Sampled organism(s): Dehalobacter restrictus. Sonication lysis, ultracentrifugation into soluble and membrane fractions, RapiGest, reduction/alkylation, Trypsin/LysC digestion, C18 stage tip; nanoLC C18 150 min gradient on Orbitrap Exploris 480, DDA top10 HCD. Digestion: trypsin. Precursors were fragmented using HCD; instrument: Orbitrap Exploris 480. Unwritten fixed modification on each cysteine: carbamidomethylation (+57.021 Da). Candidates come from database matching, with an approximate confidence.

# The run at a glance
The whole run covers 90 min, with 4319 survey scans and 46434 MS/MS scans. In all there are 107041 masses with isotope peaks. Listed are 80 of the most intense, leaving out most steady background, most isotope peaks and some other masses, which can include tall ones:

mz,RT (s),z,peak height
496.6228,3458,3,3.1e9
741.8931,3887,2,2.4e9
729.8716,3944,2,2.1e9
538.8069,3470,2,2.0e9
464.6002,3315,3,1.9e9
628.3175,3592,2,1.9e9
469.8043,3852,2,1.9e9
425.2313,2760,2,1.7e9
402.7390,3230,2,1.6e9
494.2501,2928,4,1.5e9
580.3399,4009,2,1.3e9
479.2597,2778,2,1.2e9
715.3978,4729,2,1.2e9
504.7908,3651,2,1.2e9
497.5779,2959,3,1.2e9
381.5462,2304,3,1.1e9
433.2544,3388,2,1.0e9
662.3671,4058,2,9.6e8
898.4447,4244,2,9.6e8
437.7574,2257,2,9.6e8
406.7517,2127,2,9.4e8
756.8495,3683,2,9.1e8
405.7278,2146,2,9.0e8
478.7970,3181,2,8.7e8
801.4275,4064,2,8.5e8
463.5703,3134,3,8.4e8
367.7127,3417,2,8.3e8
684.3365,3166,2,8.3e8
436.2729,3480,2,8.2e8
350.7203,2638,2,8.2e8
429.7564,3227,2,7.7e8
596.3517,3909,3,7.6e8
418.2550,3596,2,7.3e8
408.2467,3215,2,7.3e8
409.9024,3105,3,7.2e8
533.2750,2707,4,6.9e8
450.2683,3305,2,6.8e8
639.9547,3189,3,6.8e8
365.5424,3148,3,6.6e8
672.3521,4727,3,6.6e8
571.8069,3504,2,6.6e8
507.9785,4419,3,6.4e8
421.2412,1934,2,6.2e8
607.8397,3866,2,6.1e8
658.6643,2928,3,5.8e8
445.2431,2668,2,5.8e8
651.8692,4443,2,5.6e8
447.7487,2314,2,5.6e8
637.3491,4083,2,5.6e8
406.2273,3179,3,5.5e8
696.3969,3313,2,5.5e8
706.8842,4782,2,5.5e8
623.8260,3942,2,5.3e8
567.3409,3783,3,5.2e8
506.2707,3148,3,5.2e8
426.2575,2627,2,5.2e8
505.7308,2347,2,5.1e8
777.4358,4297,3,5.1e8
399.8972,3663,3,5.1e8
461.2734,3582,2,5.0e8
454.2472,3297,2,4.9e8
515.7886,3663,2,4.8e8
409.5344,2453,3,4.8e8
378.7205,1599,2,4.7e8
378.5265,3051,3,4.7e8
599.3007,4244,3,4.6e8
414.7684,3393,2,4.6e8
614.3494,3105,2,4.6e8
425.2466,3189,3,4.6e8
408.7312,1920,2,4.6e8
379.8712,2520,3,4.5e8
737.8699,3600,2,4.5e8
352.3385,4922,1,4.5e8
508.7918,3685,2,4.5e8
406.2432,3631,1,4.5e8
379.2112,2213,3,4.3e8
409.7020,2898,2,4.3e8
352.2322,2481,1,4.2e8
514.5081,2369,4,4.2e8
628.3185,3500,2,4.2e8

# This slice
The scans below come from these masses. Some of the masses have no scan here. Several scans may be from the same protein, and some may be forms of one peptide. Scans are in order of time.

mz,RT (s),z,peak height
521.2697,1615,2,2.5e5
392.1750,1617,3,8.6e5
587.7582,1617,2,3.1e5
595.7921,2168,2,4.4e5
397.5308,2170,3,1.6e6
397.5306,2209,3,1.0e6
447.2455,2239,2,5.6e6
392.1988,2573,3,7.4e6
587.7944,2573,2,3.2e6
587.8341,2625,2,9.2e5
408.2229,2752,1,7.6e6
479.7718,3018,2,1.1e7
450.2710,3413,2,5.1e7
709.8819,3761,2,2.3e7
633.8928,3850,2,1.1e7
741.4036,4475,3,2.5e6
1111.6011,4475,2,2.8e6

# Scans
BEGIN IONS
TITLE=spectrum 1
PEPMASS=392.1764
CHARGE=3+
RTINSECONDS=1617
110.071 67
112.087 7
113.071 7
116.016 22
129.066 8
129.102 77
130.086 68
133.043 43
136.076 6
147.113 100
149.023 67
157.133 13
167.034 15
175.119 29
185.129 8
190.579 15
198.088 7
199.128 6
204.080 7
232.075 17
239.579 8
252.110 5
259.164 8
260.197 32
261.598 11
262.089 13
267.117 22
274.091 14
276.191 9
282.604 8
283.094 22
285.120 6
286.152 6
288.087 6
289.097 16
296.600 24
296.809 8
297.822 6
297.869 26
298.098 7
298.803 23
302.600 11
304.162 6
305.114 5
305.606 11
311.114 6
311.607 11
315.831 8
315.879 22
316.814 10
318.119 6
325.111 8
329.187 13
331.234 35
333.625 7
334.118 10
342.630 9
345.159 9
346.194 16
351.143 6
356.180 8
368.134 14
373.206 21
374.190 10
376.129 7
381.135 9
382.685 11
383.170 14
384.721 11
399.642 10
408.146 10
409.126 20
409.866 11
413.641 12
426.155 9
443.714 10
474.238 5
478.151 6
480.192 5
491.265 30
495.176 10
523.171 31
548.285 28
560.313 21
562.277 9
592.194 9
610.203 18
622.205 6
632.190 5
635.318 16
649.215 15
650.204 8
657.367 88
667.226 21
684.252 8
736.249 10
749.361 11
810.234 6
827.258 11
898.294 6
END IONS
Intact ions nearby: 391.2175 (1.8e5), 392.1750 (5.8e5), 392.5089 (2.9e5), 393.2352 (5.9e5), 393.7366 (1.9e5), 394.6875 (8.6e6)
Fragment assignments: [(147.113, "y1 +K"), (260.197, "y2 +I"), (331.234, "y3 +A"), (491.265, "y4 +C"), (548.285, "y5 +G"), (635.318, "y6 +S"), (749.361, "y7 +N"), (443.714, "y8²⁺ +H"), (289.097, "b2 +QC"), (426.155, "b3 +H"), (684.252, "b6 +NSG"), (342.630, "b6²⁺"), (129.102, "y1-H2O"), (130.086, "y1-NH3"), (474.238, "y4-NH3"), (408.146, "b3-H2O"), (409.126, "b3-NH3"), (523.171, "b4-NH3"), (261.598, "b4-H2O²⁺"), (262.089, "b4-NH3²⁺"), (610.203, "b5-NH3"), (305.114, "b5-H2O²⁺"), (305.606, "b5-NH3²⁺"), (667.226, "b6-NH3"), (333.625, "b6-H2O²⁺"), (334.118, "b6-NH3²⁺"), (827.258, "b7-NH3"), (413.641, "b7-H2O²⁺"), (898.294, "b8-NH3"), (345.159, "internal-CAI"), (376.129, "internal-SGCA"), (110.071, "H immonium"), (133.043, "C(cam) immonium")]
Sequence: QCHNSGCAIK 0.99
From: MOSC domain-containing protein (GQ588_12040, A0A857DLN1)

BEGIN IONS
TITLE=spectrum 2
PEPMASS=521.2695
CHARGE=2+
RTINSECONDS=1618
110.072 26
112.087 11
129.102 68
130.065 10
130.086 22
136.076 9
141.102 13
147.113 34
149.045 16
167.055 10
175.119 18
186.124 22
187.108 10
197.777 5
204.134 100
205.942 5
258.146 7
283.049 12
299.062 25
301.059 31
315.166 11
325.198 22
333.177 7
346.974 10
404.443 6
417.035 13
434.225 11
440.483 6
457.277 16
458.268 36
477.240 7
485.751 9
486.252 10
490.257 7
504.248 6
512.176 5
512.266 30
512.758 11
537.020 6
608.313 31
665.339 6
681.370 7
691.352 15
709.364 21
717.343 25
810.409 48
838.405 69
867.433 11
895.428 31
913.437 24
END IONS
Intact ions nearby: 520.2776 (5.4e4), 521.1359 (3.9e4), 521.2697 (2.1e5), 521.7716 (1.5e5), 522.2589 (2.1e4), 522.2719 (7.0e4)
Fragment assignments: [(147.113, "y1 +K"), (204.134, "y2 +G"), (333.177, "y3 +E"), (434.225, "y4 +T"), (717.343, "y7 +PGE"), (485.751, "y9²⁺ +PR"), (325.198, "b3 +APR"), (608.313, "b6 +PGE"), (709.364, "b7 +T"), (838.405, "b8 +E"), (895.428, "b9 +G"), (129.102, "y1-H2O"), (130.086, "y1-NH3"), (186.124, "y2-H2O"), (187.108, "y2-NH3"), (315.166, "y3-H2O"), (477.240, "y9-NH3²⁺"), (691.352, "b7-H2O"), (141.102, "a2"), (681.370, "a7"), (810.409, "a8"), (867.433, "a9"), (512.266, "precursor-H2O²⁺"), (512.758, "precursor-NH3²⁺"), (112.087, "R-NH3 immonium"), (486.252, "y9²⁺ iso1")]
Sequence: APRPGETEGK 0.99
From: Guanylate kinase (gmk, A0A857DMK5)

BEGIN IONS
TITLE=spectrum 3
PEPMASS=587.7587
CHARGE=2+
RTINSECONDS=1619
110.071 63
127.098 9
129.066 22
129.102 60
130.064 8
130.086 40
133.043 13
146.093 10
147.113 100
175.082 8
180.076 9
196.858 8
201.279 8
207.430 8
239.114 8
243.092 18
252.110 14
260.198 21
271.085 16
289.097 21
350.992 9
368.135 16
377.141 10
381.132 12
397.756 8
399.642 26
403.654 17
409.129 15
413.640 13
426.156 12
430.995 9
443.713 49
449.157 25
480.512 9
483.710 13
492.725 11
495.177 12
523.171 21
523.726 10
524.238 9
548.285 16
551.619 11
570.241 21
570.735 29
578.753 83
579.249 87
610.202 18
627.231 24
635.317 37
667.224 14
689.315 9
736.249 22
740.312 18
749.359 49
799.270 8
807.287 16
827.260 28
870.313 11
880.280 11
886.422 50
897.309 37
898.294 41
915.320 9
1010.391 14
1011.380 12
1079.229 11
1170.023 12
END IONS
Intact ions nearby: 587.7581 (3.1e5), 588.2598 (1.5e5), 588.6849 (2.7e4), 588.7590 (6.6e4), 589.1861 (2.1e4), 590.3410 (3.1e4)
The same neutral mass as scan 1, in a different charge state and at about the same time. Recurring here: that scan's b2, b3, y1, y2, y5, y6, y7 and y8²⁺.
Fragment assignments: [(147.113, "y1 +K"), (260.198, "y2 +I"), (548.285, "y5 +GCA"), (635.317, "y6 +S"), (749.359, "y7 +N"), (886.422, "y8 +H"), (443.713, "y8²⁺"), (523.726, "y9²⁺ +C"), (289.097, "b2 +QC"), (426.156, "b3 +H"), (627.231, "b5 +NS"), (915.320, "b8 +GCA"), (129.102, "y1-H2O"), (130.086, "y1-NH3"), (271.085, "b2-H2O"), (409.129, "b3-NH3"), (523.171, "b4-NH3"), (610.202, "b5-NH3"), (667.224, "b6-NH3"), (827.260, "b7-NH3"), (413.640, "b7-H2O²⁺"), (897.309, "b8-H2O"), (898.294, "b8-NH3"), (449.157, "b8-H2O²⁺"), (1010.391, "b9-H2O"), (1011.380, "b9-NH3"), (578.753, "precursor-H2O²⁺"), (579.249, "precursor-NH3²⁺"), (252.110, "internal-HN"), (110.071, "H immonium"), (133.043, "C(cam) immonium")]
Sequence: QCHNSGCAIK 0.99
From: MOSC domain-containing protein (GQ588_12040, A0A857DLN1)

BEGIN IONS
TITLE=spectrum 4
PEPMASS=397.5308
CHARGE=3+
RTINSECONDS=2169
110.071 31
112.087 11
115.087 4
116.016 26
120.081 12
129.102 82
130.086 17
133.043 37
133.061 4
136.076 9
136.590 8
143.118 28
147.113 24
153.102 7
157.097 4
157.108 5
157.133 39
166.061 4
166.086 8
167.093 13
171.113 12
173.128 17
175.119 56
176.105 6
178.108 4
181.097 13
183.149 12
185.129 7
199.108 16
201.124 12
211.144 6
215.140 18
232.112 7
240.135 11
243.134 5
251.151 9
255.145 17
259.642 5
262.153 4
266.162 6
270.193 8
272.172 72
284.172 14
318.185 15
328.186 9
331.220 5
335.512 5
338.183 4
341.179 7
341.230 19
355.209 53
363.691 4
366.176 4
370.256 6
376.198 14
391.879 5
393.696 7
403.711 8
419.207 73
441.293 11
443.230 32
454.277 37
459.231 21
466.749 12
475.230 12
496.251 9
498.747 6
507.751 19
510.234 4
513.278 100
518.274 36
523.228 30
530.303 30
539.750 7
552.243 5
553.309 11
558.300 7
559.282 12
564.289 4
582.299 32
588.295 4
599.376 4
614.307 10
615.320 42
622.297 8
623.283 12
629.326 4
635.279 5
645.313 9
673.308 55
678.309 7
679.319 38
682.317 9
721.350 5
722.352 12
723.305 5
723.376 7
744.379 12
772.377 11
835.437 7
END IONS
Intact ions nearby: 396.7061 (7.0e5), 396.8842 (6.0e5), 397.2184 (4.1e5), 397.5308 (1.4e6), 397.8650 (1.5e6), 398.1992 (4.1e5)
Fragment assignments: [(175.119, "y1 +R"), (272.172, "y2 +P"), (136.590, "y2²⁺"), (419.207, "y3 +M(ox)"), (518.274, "y4 +V"), (259.642, "y4²⁺"), (678.309, "y5 +C"), (270.193, "b2 +RL"), (341.230, "b3 +A"), (513.278, "b5 +GD"), (673.308, "b6 +C"), (772.377, "b7 +V"), (157.108, "y1-H2O"), (255.145, "y2-NH3"), (355.209, "y3-CH4SO"), (454.277, "y4-CH4SO"), (614.307, "y5-CH4SO"), (496.251, "b5-NH3"), (645.313, "a6"), (744.379, "a7"), (376.198, "precursor-CH4SO³⁺"), (112.087, "R-NH3 immonium"), (133.043, "C(cam) immonium")]
Sequence: RLAGDCVM(ox)PR 0.99
From: MOSC domain-containing protein (GQ588_12040, A0A857DLN1)

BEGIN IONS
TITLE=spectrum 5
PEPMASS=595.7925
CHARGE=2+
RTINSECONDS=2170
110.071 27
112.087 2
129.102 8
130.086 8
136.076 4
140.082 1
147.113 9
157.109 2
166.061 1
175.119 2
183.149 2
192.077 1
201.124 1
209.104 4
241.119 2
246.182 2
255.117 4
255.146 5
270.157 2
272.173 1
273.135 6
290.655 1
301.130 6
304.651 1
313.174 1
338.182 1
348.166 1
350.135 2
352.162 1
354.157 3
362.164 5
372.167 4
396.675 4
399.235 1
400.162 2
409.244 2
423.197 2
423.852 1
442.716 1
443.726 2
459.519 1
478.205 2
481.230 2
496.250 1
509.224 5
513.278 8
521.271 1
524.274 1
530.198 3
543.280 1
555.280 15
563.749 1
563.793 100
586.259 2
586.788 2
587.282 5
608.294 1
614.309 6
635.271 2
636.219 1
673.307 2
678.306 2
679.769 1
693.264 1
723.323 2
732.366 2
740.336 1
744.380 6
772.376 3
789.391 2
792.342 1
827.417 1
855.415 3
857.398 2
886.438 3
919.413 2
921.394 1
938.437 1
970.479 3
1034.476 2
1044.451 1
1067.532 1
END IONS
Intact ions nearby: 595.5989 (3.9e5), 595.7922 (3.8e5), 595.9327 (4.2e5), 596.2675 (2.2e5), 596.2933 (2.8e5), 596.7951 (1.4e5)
The same neutral mass as scan 4, at another charge and at about the same time. Recurring here: scan 4's b5, b6, b7, y1, y2 and y5.
Fragment assignments: [(175.119, "y1 +R"), (272.173, "y2 +P"), (678.306, "y5 +CVM(ox)"), (921.394, "y8 +AGD"), (1034.476, "y9 +L"), (513.278, "b5"), (673.307, "b6 +C"), (772.376, "b7 +V"), (919.413, "b8 +M(ox)"), (157.109, "y1-H2O"), (255.146, "y2-NH3"), (614.309, "y5-CH4SO"), (857.398, "y8-CH4SO"), (970.479, "y9-CH4SO"), (509.224, "y9-NH3²⁺"), (496.250, "b5-NH3"), (855.415, "b8-CH4SO"), (744.380, "a7"), (563.793, "precursor-CH4SO²⁺"), (586.788, "precursor-H2O²⁺"), (587.282, "precursor-NH3²⁺"), (112.087, "R-NH3 immonium")]
Sequence: RLAGDCVM(ox)PR 0.90
From: MOSC domain-containing protein (GQ588_12040, A0A857DLN1)

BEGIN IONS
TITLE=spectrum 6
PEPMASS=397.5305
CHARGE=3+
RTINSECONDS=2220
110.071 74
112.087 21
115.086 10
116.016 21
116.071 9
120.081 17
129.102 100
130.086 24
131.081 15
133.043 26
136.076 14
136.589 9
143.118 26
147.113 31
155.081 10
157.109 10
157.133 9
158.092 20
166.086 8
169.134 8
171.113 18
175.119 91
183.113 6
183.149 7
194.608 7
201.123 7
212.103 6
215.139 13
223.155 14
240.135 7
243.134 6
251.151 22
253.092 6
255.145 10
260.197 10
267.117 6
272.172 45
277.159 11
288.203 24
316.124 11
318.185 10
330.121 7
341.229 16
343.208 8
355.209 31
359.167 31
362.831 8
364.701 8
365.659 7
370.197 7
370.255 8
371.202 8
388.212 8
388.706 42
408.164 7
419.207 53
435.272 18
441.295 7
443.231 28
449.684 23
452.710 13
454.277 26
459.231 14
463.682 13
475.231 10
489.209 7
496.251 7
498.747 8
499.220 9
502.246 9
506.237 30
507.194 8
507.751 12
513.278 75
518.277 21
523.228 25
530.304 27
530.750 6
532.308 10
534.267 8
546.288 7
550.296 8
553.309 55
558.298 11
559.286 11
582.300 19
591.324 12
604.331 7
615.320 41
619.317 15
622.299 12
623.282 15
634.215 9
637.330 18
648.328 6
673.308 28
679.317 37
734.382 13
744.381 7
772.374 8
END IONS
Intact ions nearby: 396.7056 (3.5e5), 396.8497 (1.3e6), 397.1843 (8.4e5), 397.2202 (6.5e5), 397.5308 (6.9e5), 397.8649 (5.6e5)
Same neutral mass as scan 5, at another charge. The peaks in common include that scan's b5, b6, b7, y1 and y2.
Fragment assignments: [(175.119, "y1 +R"), (272.172, "y2 +P"), (136.589, "y2²⁺"), (419.207, "y3 +M(ox)"), (518.277, "y4 +V"), (341.229, "b3 +RLA"), (513.278, "b5 +GD"), (673.308, "b6 +C"), (772.374, "b7 +V"), (157.109, "y1-H2O"), (158.092, "y1-NH3"), (255.145, "y2-NH3"), (355.209, "y3-CH4SO"), (454.277, "y4-CH4SO"), (496.251, "b5-NH3"), (744.381, "a7"), (112.087, "R-NH3 immonium"), (133.043, "C(cam) immonium")]
Sequence: RLAGDCVM(ox)PR 0.99
From: MOSC domain-containing protein (GQ588_12040, A0A857DLN1)

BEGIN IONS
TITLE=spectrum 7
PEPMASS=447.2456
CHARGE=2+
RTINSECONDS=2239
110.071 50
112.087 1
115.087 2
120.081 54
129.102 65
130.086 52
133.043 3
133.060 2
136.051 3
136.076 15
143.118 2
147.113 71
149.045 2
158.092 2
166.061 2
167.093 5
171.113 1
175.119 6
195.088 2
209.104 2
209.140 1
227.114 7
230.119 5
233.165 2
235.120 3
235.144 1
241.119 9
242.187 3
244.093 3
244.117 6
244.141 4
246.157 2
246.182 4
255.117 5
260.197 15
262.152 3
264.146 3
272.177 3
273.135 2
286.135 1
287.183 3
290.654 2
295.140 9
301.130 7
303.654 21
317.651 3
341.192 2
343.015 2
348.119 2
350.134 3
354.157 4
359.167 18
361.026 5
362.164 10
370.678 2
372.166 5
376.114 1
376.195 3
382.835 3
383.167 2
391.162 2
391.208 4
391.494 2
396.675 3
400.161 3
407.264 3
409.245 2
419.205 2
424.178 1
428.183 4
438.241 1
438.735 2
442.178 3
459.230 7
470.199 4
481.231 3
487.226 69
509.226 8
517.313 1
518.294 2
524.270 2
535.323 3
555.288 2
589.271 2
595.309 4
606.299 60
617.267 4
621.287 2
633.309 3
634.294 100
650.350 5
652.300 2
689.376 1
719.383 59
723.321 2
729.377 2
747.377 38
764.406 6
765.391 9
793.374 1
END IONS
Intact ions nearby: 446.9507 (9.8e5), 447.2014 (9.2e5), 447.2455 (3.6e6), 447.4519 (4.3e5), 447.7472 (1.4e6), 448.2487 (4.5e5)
Fragment assignments: [(147.113, "y1 +K"), (260.197, "y2 +L"), (407.264, "y3 +F"), (535.323, "y4 +Q"), (650.350, "y5 +D"), (244.141, "b2 +SR"), (359.167, "b3 +D"), (487.226, "b4 +Q"), (244.117, "b4²⁺"), (634.294, "b5 +F"), (317.651, "b5²⁺"), (747.377, "b6 +L"), (129.102, "y1-H2O"), (130.086, "y1-NH3"), (242.187, "y2-H2O"), (517.313, "y4-H2O"), (518.294, "y4-NH3"), (227.114, "b2-NH3"), (470.199, "b4-NH3"), (617.267, "b5-NH3"), (459.230, "a4"), (606.299, "a5"), (719.383, "a6"), (438.241, "precursor-H2O²⁺"), (438.735, "precursor-NH3²⁺"), (244.093, "internal-DQ"), (391.162, "internal-DQF"), (112.087, "R-NH3 immonium"), (120.081, "F immonium")]
Sequence: SRDQFLK 0.95
From: Guanylate kinase (gmk, A0A857DMK5)

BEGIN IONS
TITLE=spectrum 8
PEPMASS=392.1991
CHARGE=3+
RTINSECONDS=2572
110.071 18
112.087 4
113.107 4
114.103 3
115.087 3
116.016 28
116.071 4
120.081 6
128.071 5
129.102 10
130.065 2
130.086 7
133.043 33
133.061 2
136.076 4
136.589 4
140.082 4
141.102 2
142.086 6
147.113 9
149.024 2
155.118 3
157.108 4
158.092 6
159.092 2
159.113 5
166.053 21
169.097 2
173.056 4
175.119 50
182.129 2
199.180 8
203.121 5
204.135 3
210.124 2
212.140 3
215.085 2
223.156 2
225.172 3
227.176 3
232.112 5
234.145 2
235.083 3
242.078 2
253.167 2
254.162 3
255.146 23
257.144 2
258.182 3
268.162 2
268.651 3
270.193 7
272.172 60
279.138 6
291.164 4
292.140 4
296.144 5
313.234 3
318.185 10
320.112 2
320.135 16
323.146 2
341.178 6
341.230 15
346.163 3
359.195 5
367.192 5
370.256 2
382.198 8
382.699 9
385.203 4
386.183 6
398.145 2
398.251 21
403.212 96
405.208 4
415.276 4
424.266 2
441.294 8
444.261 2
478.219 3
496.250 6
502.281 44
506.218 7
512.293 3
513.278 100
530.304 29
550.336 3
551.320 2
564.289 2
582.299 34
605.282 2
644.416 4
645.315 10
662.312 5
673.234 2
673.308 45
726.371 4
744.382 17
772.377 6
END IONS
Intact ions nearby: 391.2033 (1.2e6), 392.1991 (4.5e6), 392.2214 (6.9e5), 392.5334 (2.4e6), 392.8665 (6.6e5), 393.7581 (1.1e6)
Relative to scan 6, the neutral mass is about 15.99 Da lighter. The peaks in common include scan 6's b3, b5, b6, b7, y1, y2 and y2²⁺. Moved by the same mass: scan 6's y3 to 403.212, y4 to 502.281.
Fragment assignments: [(175.119, "y1 +R"), (272.172, "y2 +P"), (136.589, "y2²⁺"), (403.212, "y3 +M"), (502.281, "y4 +V"), (662.312, "y5 +C"), (270.193, "b2 +RL"), (341.230, "b3 +A"), (398.251, "b4 +G"), (513.278, "b5 +D"), (257.144, "b5²⁺"), (673.308, "b6 +C"), (772.377, "b7 +V"), (157.108, "y1-H2O"), (158.092, "y1-NH3"), (254.162, "y2-H2O"), (255.146, "y2-NH3"), (385.203, "y3-H2O"), (386.183, "y3-NH3"), (323.146, "y5-NH3²⁺"), (253.167, "b2-NH3"), (496.250, "b5-NH3"), (313.234, "a3"), (370.256, "a4"), (645.315, "a6"), (744.382, "a7"), (173.056, "internal-GD"), (112.087, "R-NH3 immonium"), (133.043, "C(cam) immonium")]
Sequence: RLAGDCVMPR 0.99
From: MOSC domain-containing protein (GQ588_12040, A0A857DLN1)

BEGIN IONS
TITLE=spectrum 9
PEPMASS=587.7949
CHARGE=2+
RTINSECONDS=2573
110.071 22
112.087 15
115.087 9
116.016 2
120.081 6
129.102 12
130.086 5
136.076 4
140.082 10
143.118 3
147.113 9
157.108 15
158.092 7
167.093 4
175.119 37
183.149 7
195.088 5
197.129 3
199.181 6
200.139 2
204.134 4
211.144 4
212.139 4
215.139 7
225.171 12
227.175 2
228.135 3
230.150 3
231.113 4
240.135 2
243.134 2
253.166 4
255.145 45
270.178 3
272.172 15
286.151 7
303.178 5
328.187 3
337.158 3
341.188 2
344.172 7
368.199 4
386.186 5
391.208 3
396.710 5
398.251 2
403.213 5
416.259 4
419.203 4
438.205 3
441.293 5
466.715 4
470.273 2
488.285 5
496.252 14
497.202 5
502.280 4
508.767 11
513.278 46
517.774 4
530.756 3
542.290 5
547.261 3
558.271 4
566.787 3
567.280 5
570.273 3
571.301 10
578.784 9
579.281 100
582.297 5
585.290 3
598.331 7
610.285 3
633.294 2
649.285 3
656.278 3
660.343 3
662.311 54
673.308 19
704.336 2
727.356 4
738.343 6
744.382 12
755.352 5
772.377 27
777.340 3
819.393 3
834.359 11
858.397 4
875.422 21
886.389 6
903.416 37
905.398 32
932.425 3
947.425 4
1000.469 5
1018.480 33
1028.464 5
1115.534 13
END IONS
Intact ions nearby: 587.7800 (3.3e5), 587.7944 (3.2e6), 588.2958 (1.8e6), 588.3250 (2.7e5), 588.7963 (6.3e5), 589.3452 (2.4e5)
Same neutral mass as scan 8, at another charge and at about the same time. The peaks in common include scan 8's b5, b6, b7, y1, y2, y3, y4 and y5.
Fragment assignments: [(175.119, "y1 +R"), (272.172, "y2 +P"), (403.213, "y3 +M"), (502.280, "y4 +V"), (662.311, "y5 +C"), (777.340, "y6 +D"), (834.359, "y7 +G"), (905.398, "y8 +A"), (1018.480, "y9 +L"), (398.251, "b4"), (513.278, "b5 +D"), (673.308, "b6 +C"), (337.158, "b6²⁺"), (772.377, "b7 +V"), (903.416, "b8 +M"), (1000.469, "b9 +P"), (157.108, "y1-H2O"), (158.092, "y1-NH3"), (255.145, "y2-NH3"), (386.186, "y3-NH3"), (253.166, "b2-NH3"), (496.252, "b5-NH3"), (656.278, "b6-NH3"), (755.352, "b7-NH3"), (886.389, "b8-NH3"), (744.382, "a7"), (875.422, "a8"), (578.784, "precursor-H2O²⁺"), (579.281, "precursor-NH3²⁺"), (112.087, "R-NH3 immonium")]
Sequence: RLAGDCVMPR 0.99
From: MOSC domain-containing protein (GQ588_12040, A0A857DLN1)

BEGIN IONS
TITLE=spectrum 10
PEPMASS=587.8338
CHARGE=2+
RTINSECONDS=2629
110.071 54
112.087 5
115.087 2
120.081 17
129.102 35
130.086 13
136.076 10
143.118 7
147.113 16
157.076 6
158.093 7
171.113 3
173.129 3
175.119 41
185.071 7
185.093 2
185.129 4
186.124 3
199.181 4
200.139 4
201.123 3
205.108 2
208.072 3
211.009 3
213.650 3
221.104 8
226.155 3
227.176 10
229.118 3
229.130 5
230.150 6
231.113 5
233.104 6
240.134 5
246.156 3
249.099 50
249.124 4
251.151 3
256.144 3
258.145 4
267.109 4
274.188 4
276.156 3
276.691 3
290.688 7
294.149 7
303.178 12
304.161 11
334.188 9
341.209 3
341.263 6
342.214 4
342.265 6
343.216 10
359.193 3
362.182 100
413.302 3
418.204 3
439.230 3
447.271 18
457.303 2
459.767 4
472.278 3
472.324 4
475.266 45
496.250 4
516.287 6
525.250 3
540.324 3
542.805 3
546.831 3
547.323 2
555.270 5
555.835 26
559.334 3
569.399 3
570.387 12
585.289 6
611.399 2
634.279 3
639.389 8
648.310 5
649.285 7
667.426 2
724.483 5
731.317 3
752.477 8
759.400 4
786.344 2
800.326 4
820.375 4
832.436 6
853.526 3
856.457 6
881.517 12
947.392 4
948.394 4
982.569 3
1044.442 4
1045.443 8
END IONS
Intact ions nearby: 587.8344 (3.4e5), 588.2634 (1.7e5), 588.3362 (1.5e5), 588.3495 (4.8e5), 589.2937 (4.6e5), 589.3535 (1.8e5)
Fragment assignments: [(147.113, "y1 +K"), (294.149, "y2 +M(ox)"), (540.324, "b5"), (639.389, "b6 +V"), (752.477, "b7 +L"), (881.517, "b8 +E"), (129.102, "y1-H2O"), (130.086, "y1-NH3"), (230.150, "y2-CH4SO"), (359.193, "y3-CH4SO"), (472.278, "y4-CH4SO"), (611.399, "a6"), (724.483, "a7"), (853.526, "a8"), (555.835, "precursor-CH4SO²⁺"), (112.087, "R-NH3 immonium")]
Sequence: RLAQAVLEM(ox)K 0.60
From: Guanylate kinase (gmk, A0A857DMK5), if the peptide is right

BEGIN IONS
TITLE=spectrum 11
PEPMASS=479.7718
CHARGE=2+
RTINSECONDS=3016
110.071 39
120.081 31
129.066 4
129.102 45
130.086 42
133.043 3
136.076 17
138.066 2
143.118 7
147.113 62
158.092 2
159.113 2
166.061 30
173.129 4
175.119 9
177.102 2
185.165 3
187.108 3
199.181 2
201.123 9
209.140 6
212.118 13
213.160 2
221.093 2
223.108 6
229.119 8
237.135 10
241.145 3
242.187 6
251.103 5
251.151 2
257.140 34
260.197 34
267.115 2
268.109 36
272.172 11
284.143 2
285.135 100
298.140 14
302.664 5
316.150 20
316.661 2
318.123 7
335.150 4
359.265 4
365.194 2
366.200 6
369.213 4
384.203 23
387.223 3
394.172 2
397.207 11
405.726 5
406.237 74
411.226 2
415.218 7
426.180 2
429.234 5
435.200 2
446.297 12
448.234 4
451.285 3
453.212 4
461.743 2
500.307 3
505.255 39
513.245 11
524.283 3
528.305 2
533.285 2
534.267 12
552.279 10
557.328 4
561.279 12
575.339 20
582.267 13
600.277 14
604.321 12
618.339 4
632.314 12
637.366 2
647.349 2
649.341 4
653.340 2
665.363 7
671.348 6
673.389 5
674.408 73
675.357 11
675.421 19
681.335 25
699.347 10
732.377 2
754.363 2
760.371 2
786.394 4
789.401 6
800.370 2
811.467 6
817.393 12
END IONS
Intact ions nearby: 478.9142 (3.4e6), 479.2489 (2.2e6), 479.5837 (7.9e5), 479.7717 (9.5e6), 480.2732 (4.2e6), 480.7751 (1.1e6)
Fragment assignments: [(147.113, "y1 +K"), (260.197, "y2 +L"), (359.265, "y3 +V"), (446.297, "y4 +S"), (575.339, "y5 +E"), (674.408, "y6 +V"), (811.467, "y7 +H"), (406.237, "y7²⁺"), (285.135, "b2 +FH"), (384.203, "b3 +V"), (513.245, "b4 +E"), (600.277, "b5 +S"), (699.347, "b6 +V"), (129.102, "y1-H2O"), (130.086, "y1-NH3"), (242.187, "y2-H2O"), (557.328, "y5-H2O"), (582.267, "b5-H2O"), (681.335, "b6-H2O"), (257.140, "a2"), (671.348, "a6"), (159.113, "internal-SV-CO"), (185.165, "internal-VL-CO"), (187.108, "internal-SV"), (201.123, "internal-VE-CO"), (209.140, "internal-HV-CO"), (213.160, "internal-VL"), (229.119, "internal-VE"), (237.135, "internal-HV"), (298.140, "internal-VES-H2O"), (316.150, "internal-VES"), (415.218, "internal-VESV"), (429.234, "internal-ESVL"), (453.212, "internal-HVES"), (110.071, "H immonium"), (120.081, "F immonium")]
Sequence: FHVESVLK 0.99
From: Guanylate kinase (gmk, A0A857DMK5)
Likely also present: AREFGAQGIGLCR (3+, m/z 478.91): y1 175.119, y2 335.150, y3 448.234, y4 505.255, b5 561.279, y5 618.339, b6 632.314, y6 675.357, b7 760.371, b8 817.393

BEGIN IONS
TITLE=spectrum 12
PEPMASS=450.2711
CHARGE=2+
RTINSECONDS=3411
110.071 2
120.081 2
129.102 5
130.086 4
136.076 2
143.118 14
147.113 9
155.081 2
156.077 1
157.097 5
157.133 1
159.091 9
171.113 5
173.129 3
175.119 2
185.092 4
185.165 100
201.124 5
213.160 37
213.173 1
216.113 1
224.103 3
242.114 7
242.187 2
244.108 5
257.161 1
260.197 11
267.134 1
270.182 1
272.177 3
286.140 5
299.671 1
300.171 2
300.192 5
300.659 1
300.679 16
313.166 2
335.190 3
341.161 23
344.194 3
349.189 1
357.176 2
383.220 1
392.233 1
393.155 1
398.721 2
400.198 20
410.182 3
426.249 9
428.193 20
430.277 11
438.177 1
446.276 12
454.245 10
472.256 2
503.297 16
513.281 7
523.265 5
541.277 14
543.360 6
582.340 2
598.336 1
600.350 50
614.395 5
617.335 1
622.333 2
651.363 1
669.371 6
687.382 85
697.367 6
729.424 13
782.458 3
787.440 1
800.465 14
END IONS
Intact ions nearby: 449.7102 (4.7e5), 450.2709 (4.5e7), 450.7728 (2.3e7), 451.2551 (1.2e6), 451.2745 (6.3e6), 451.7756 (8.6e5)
Fragment assignments: [(147.113, "y1 +K"), (260.197, "y2 +I"), (446.276, "y3 +W"), (503.297, "y4 +G"), (600.350, "y5 +P"), (300.679, "y5²⁺"), (687.382, "y6 +S"), (344.194, "y6²⁺"), (800.465, "y7 +L"), (213.160, "b2 +VL"), (300.192, "b3 +S"), (129.102, "y1-H2O"), (130.086, "y1-NH3"), (242.187, "y2-H2O"), (669.371, "y6-H2O"), (335.190, "y6-H2O²⁺"), (782.458, "y7-H2O"), (622.333, "b6-H2O"), (185.165, "a2"), (155.081, "internal-PG"), (157.097, "internal-SP-CO"), (173.129, "internal-LS-CO"), (185.092, "internal-SP"), (201.124, "internal-LS"), (216.113, "internal-GW-CO"), (224.103, "internal-SPG-H2O"), (242.114, "internal-SPG"), (244.108, "internal-GW"), (272.177, "internal-WI-CO"), (300.171, "internal-WI"), (341.161, "internal-PGW"), (428.193, "internal-SPGW"), (454.245, "internal-PGWI"), (159.091, "W immonium")]
Sequence: VLSPGWIK 0.99
From: MOSC domain-containing protein (GQ588_12040, A0A857DLN1)

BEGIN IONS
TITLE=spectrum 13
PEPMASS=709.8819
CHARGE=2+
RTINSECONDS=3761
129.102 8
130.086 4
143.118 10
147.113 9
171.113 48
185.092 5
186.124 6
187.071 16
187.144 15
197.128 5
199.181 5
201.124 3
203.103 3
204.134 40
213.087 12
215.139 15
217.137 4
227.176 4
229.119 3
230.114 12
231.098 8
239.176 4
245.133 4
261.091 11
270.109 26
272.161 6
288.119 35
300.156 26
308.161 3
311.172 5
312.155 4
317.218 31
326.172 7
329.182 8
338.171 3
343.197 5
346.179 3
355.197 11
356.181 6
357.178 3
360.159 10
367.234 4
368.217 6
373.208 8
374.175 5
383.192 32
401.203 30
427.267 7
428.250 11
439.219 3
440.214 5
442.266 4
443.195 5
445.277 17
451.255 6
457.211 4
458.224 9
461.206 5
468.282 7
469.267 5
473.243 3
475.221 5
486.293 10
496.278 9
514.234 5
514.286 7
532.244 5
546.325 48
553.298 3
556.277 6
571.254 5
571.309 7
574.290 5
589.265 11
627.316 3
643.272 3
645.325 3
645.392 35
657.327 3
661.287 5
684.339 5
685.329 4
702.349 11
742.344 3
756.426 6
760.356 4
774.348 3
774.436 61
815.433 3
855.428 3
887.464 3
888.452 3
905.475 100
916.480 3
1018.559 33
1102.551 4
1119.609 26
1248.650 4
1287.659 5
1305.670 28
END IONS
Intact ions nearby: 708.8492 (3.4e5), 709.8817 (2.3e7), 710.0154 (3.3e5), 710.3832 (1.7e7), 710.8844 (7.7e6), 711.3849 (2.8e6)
Fragment assignments: [(147.113, "y1 +K"), (204.134, "y2 +G"), (317.218, "y3 +I"), (445.277, "y4 +Q"), (546.325, "y5 +T"), (645.392, "y6 +V"), (774.436, "y7 +E"), (905.475, "y8 +M"), (1018.559, "y9 +L"), (1119.609, "y10 +T"), (1248.650, "y11 +E"), (1305.670, "y12 +G"), (171.113, "b2 +IG"), (300.156, "b3 +E"), (401.203, "b4 +T"), (514.286, "b5 +L"), (645.325, "b6 +M"), (1102.551, "b10"), (129.102, "y1-H2O"), (130.086, "y1-NH3"), (186.124, "y2-H2O"), (427.267, "y4-H2O"), (428.250, "y4-NH3"), (756.426, "y7-H2O"), (887.464, "y8-H2O"), (888.452, "y8-NH3"), (1287.659, "y12-H2O"), (383.192, "b4-H2O"), (496.278, "b5-H2O"), (627.316, "b6-H2O"), (855.428, "b8-H2O"), (143.118, "a2"), (272.161, "a3"), (373.208, "a4"), (486.293, "a5"), (187.071, "internal-GE"), (187.144, "internal-TL-CO"), (197.128, "internal-TL-H2O"), (201.124, "internal-VT"), (203.103, "internal-ET-CO"), (213.087, "internal-ET-H2O"), (215.139, "internal-TL"), (217.137, "internal-LM-CO"), (229.119, "internal-EV"), (230.114, "internal-TQ"), (231.098, "internal-ET"), (245.133, "internal-LM"), (261.091, "internal-ME"), (270.109, "internal-GET-H2O"), (288.119, "internal-GET"), (311.172, "internal-VTQ-H2O"), (329.182, "internal-VTQ"), (343.197, "internal-TQI"), (346.179, "internal-TLM"), (360.159, "internal-MEV"), (374.175, "internal-LME"), (442.266, "internal-VTQI"), (458.224, "internal-EVTQ"), (461.206, "internal-MEVT"), (473.243, "internal-LMEV"), (475.221, "internal-ETLM")]
Sequence: IGETLMEVTQIGK 0.99
From: MOSC domain-containing protein (GQ588_12040, A0A857DLN1)

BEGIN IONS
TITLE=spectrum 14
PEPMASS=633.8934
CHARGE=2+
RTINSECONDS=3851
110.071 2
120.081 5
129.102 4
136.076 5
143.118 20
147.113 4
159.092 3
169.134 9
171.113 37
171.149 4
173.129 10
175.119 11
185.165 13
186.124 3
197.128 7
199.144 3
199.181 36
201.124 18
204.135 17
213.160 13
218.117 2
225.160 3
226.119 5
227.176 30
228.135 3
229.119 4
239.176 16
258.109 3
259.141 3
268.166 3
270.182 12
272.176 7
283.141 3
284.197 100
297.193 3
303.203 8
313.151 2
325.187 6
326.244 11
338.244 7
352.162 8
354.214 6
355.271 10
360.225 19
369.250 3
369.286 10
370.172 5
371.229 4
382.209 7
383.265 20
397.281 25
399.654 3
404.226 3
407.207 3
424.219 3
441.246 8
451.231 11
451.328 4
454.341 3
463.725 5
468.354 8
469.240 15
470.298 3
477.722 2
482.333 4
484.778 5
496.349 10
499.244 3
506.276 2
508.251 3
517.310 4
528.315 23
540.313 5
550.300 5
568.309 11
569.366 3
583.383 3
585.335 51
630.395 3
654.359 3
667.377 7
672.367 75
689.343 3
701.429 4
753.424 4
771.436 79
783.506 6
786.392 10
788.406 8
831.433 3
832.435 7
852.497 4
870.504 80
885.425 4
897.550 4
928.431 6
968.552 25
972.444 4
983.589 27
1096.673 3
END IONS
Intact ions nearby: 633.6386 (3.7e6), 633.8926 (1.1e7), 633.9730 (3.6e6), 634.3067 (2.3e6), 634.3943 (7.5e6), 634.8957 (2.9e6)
Fragment assignments: [(147.113, "y1 +K"), (204.135, "y2 +G"), (303.203, "y3 +V"), (360.225, "y4 +G"), (528.315, "y6 +PA"), (585.335, "y7 +G"), (672.367, "y8 +S"), (771.436, "y9 +V"), (870.504, "y10 +V"), (983.589, "y11 +I"), (1096.673, "y12 +L"), (171.113, "b2 +GL"), (284.197, "b3 +L"), (397.281, "b4 +I"), (496.349, "b5 +V"), (129.102, "y1-H2O"), (186.124, "y2-H2O"), (568.309, "y7-NH3"), (654.359, "y8-H2O"), (753.424, "y9-H2O"), (852.497, "y10-H2O"), (143.118, "a2"), (369.286, "a4"), (468.354, "a5"), (171.149, "internal-VV-CO"), (185.165, "internal-IV-CO"), (199.144, "internal-VV"), (199.181, "internal-LL-CO"), (213.160, "internal-IV"), (226.119, "internal-GPA"), (227.176, "internal-LL"), (228.135, "internal-AGV"), (283.141, "internal-GPAG"), (313.151, "internal-SGPA"), (325.187, "internal-PAGV"), (326.244, "internal-LIV"), (382.209, "internal-PAGVG")]
Sequence: GLLIVVSGPAGVGK 0.99
From: Guanylate kinase (gmk, A0A857DMK5)

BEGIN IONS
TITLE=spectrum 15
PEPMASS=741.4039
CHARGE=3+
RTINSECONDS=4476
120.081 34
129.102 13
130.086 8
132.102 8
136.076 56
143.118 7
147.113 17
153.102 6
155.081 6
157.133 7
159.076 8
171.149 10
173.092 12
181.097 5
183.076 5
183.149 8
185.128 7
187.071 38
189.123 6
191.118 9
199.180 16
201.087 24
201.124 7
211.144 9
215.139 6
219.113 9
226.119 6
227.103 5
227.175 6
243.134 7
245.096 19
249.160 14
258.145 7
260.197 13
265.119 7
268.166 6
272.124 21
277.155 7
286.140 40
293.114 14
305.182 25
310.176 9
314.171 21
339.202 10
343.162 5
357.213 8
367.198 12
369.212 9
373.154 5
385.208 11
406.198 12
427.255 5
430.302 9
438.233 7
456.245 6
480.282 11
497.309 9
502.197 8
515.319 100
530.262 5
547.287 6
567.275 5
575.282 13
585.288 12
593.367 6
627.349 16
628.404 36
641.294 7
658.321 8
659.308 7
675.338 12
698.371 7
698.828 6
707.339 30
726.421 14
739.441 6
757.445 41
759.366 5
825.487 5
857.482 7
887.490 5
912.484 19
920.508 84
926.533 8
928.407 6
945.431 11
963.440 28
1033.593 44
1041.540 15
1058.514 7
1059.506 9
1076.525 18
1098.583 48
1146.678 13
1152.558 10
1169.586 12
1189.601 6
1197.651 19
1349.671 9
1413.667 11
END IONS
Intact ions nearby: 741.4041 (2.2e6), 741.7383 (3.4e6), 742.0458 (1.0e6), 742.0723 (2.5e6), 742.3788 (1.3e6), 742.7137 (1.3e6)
Fragment assignments: [(147.113, "y1 +K"), (305.182, "y3 +GT"), (515.319, "y5 +PI"), (628.404, "y6 +L"), (757.445, "y7 +E"), (920.508, "y8 +Y"), (1033.593, "y9 +L"), (1146.678, "y10 +I"), (219.113, "b2 +FA"), (575.282, "b5 +ENL"), (963.440, "b9"), (1076.525, "b10 +I"), (1189.601, "b11 +I"), (129.102, "y1-H2O"), (130.086, "y1-NH3"), (201.124, "y4-NH3²⁺"), (497.309, "y5-H2O"), (249.160, "y5-H2O²⁺"), (739.441, "y7-H2O"), (658.321, "b6-H2O"), (659.308, "b6-NH3"), (759.366, "b7-H2O"), (945.431, "b9-H2O"), (1058.514, "b10-H2O"), (1059.506, "b10-NH3"), (191.118, "a2"), (547.287, "a5"), (159.076, "internal-GT"), (183.149, "internal-LP-CO"), (187.071, "internal-EG"), (199.180, "internal-II-CO"), (211.144, "internal-LP"), (215.139, "internal-LT"), (227.175, "internal-II"), (243.134, "internal-EL"), (265.119, "internal-YE-CO"), (268.166, "internal-PIG"), (277.155, "internal-LY"), (293.114, "internal-YE"), (369.212, "internal-PIGT"), (406.198, "internal-LYE"), (120.081, "F immonium"), (136.076, "Y immonium")]
Sequence: FAENLTTEGIILYELPIGTK 0.70; FAENITTEGIILYELPIGTK 0.30
Mass alone cannot separate the I and L versions.
From: MOSC domain-containing protein (GQ588_12040, A0A857DLN1)
Likely also present: EAALAELLPM(ox)QEGDFYGILK (3+, m/z 742.04): b2 201.087, y2 260.197, b3 272.124, b4 385.208, y4 430.302, b5 456.245, b6 585.288, y5 593.367, b7 698.371, y8 912.484, y10 1169.586, y12 1413.667

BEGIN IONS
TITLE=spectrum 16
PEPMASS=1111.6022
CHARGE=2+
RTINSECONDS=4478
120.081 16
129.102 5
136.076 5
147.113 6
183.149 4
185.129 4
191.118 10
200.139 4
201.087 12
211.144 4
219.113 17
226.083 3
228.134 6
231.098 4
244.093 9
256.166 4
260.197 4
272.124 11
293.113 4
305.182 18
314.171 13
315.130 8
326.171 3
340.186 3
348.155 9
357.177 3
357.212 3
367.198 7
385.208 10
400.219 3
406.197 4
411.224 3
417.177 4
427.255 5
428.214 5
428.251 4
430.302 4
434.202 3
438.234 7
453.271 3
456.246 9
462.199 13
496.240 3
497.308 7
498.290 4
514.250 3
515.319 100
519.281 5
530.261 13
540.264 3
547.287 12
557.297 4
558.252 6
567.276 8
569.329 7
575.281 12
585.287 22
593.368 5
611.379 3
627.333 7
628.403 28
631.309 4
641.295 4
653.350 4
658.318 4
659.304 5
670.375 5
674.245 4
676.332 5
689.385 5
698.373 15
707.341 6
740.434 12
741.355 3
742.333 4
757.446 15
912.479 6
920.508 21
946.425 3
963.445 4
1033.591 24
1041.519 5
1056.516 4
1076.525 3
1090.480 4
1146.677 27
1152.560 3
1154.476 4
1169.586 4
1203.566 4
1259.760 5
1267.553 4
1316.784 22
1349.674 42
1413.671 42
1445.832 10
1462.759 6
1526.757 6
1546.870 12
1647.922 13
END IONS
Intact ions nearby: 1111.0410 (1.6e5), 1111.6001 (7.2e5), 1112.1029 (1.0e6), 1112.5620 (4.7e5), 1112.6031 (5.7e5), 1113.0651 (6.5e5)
Fragment assignments: [(147.113, "y1 +K"), (305.182, "y3 +GT"), (515.319, "y5 +PI"), (628.403, "y6 +L"), (757.446, "y7 +E"), (920.508, "y8 +Y"), (1033.591, "y9 +L"), (1146.677, "y10 +I"), (1259.760, "y11 +I"), (1316.784, "y12 +G"), (1445.832, "y13 +E"), (1546.870, "y14 +T"), (1647.922, "y15 +T"), (219.113, "b2 +FA"), (348.155, "b3 +E"), (462.199, "b4 +N"), (575.281, "b5 +L"), (676.332, "b6 +T"), (963.445, "b9 +TEG"), (1076.525, "b10 +I"), (129.102, "y1-H2O"), (497.308, "y5-H2O"), (498.290, "y5-NH3"), (611.379, "y6-NH3"), (558.252, "b5-NH3"), (658.318, "b6-H2O"), (659.304, "b6-NH3"), (191.118, "a2"), (434.202, "a4"), (547.287, "a5"), (183.149, "internal-LP-CO"), (200.139, "internal-NL-CO"), (211.144, "internal-LP"), (226.083, "internal-EN-H2O"), (228.134, "internal-NL"), (231.098, "internal-TE"), (244.093, "internal-EN"), (293.113, "internal-YE"), (315.130, "internal-AEN"), (340.186, "internal-ELP"), (357.177, "internal-ENL"), (406.197, "internal-LYE"), (428.214, "internal-AENL"), (453.271, "internal-ELPI"), (519.281, "internal-ILYE"), (120.081, "F immonium"), (136.076, "Y immonium")]
Sequence: FAENLTTEGIILYELPIGTK 0.70; FAENITTEGIILYELPIGTK 0.30
Mass alone cannot separate the I and L versions.
From: MOSC domain-containing protein (GQ588_12040, A0A857DLN1)
Likely also present: EAALAELLPM(ox)QEGDFYGILK (2+, m/z 1112.56): b2 201.087, y2 260.197, b3 272.124, b4 385.208, y4 430.302, b5 456.246, b6 585.287, y5 593.368, b7 698.373, y6 740.434, y8 912.479, y9 1041.519, y10 1169.586, y12 1413.671, y13 1526.757

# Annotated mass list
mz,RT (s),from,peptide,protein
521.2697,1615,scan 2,APRPGETEGK,gmk
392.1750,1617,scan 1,QCHNSGCAIK,MOSC domain-containing protein (A0A857DLN1)
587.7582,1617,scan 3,QCHNSGCAIK,MOSC domain-containing protein (A0A857DLN1)
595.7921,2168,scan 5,RLAGDCVM(ox)PR,MOSC domain-containing protein (A0A857DLN1)
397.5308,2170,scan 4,RLAGDCVM(ox)PR,MOSC domain-containing protein (A0A857DLN1)
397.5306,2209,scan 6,RLAGDCVM(ox)PR,MOSC domain-containing protein (A0A857DLN1)
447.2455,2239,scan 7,SRDQFLK,gmk
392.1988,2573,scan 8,RLAGDCVMPR,MOSC domain-containing protein (A0A857DLN1)
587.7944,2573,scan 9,RLAGDCVMPR,MOSC domain-containing protein (A0A857DLN1)
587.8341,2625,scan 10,RLAQAVLEM(ox)K (uncertain),"gmk, if the peptide is right"
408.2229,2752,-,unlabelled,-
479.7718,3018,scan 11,FHVESVLK,gmk
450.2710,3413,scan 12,VLSPGWIK,MOSC domain-containing protein (A0A857DLN1)
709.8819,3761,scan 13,IGETLMEVTQIGK,MOSC domain-containing protein (A0A857DLN1)
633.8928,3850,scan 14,GLLIVVSGPAGVGK,gmk
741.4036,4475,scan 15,FAENLTTEGIILYELPIGTK (I or L uncertain),MOSC domain-containing protein (A0A857DLN1)
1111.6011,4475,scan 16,FAENLTTEGIILYELPIGTK (I or L uncertain),MOSC domain-containing protein (A0A857DLN1)

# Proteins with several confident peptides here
- Scans 1, 3, 4, 5, 6, 8, 9, 12, 13, 15 and 16: 5 peptides of MOSC domain-containing protein (GQ588_12040, A0A857DLN1). These scans cover residues 68-87, 90-122 and 129-136 of its 146 residues.
- Scans 2, 7, 11 and 14: 4 peptides of Guanylate kinase (gmk, A0A857DMK5). These scans cover residues 5-18, 42-51, 57-63 and 86-93 of its 193 residues. Scan 10 may belong here too.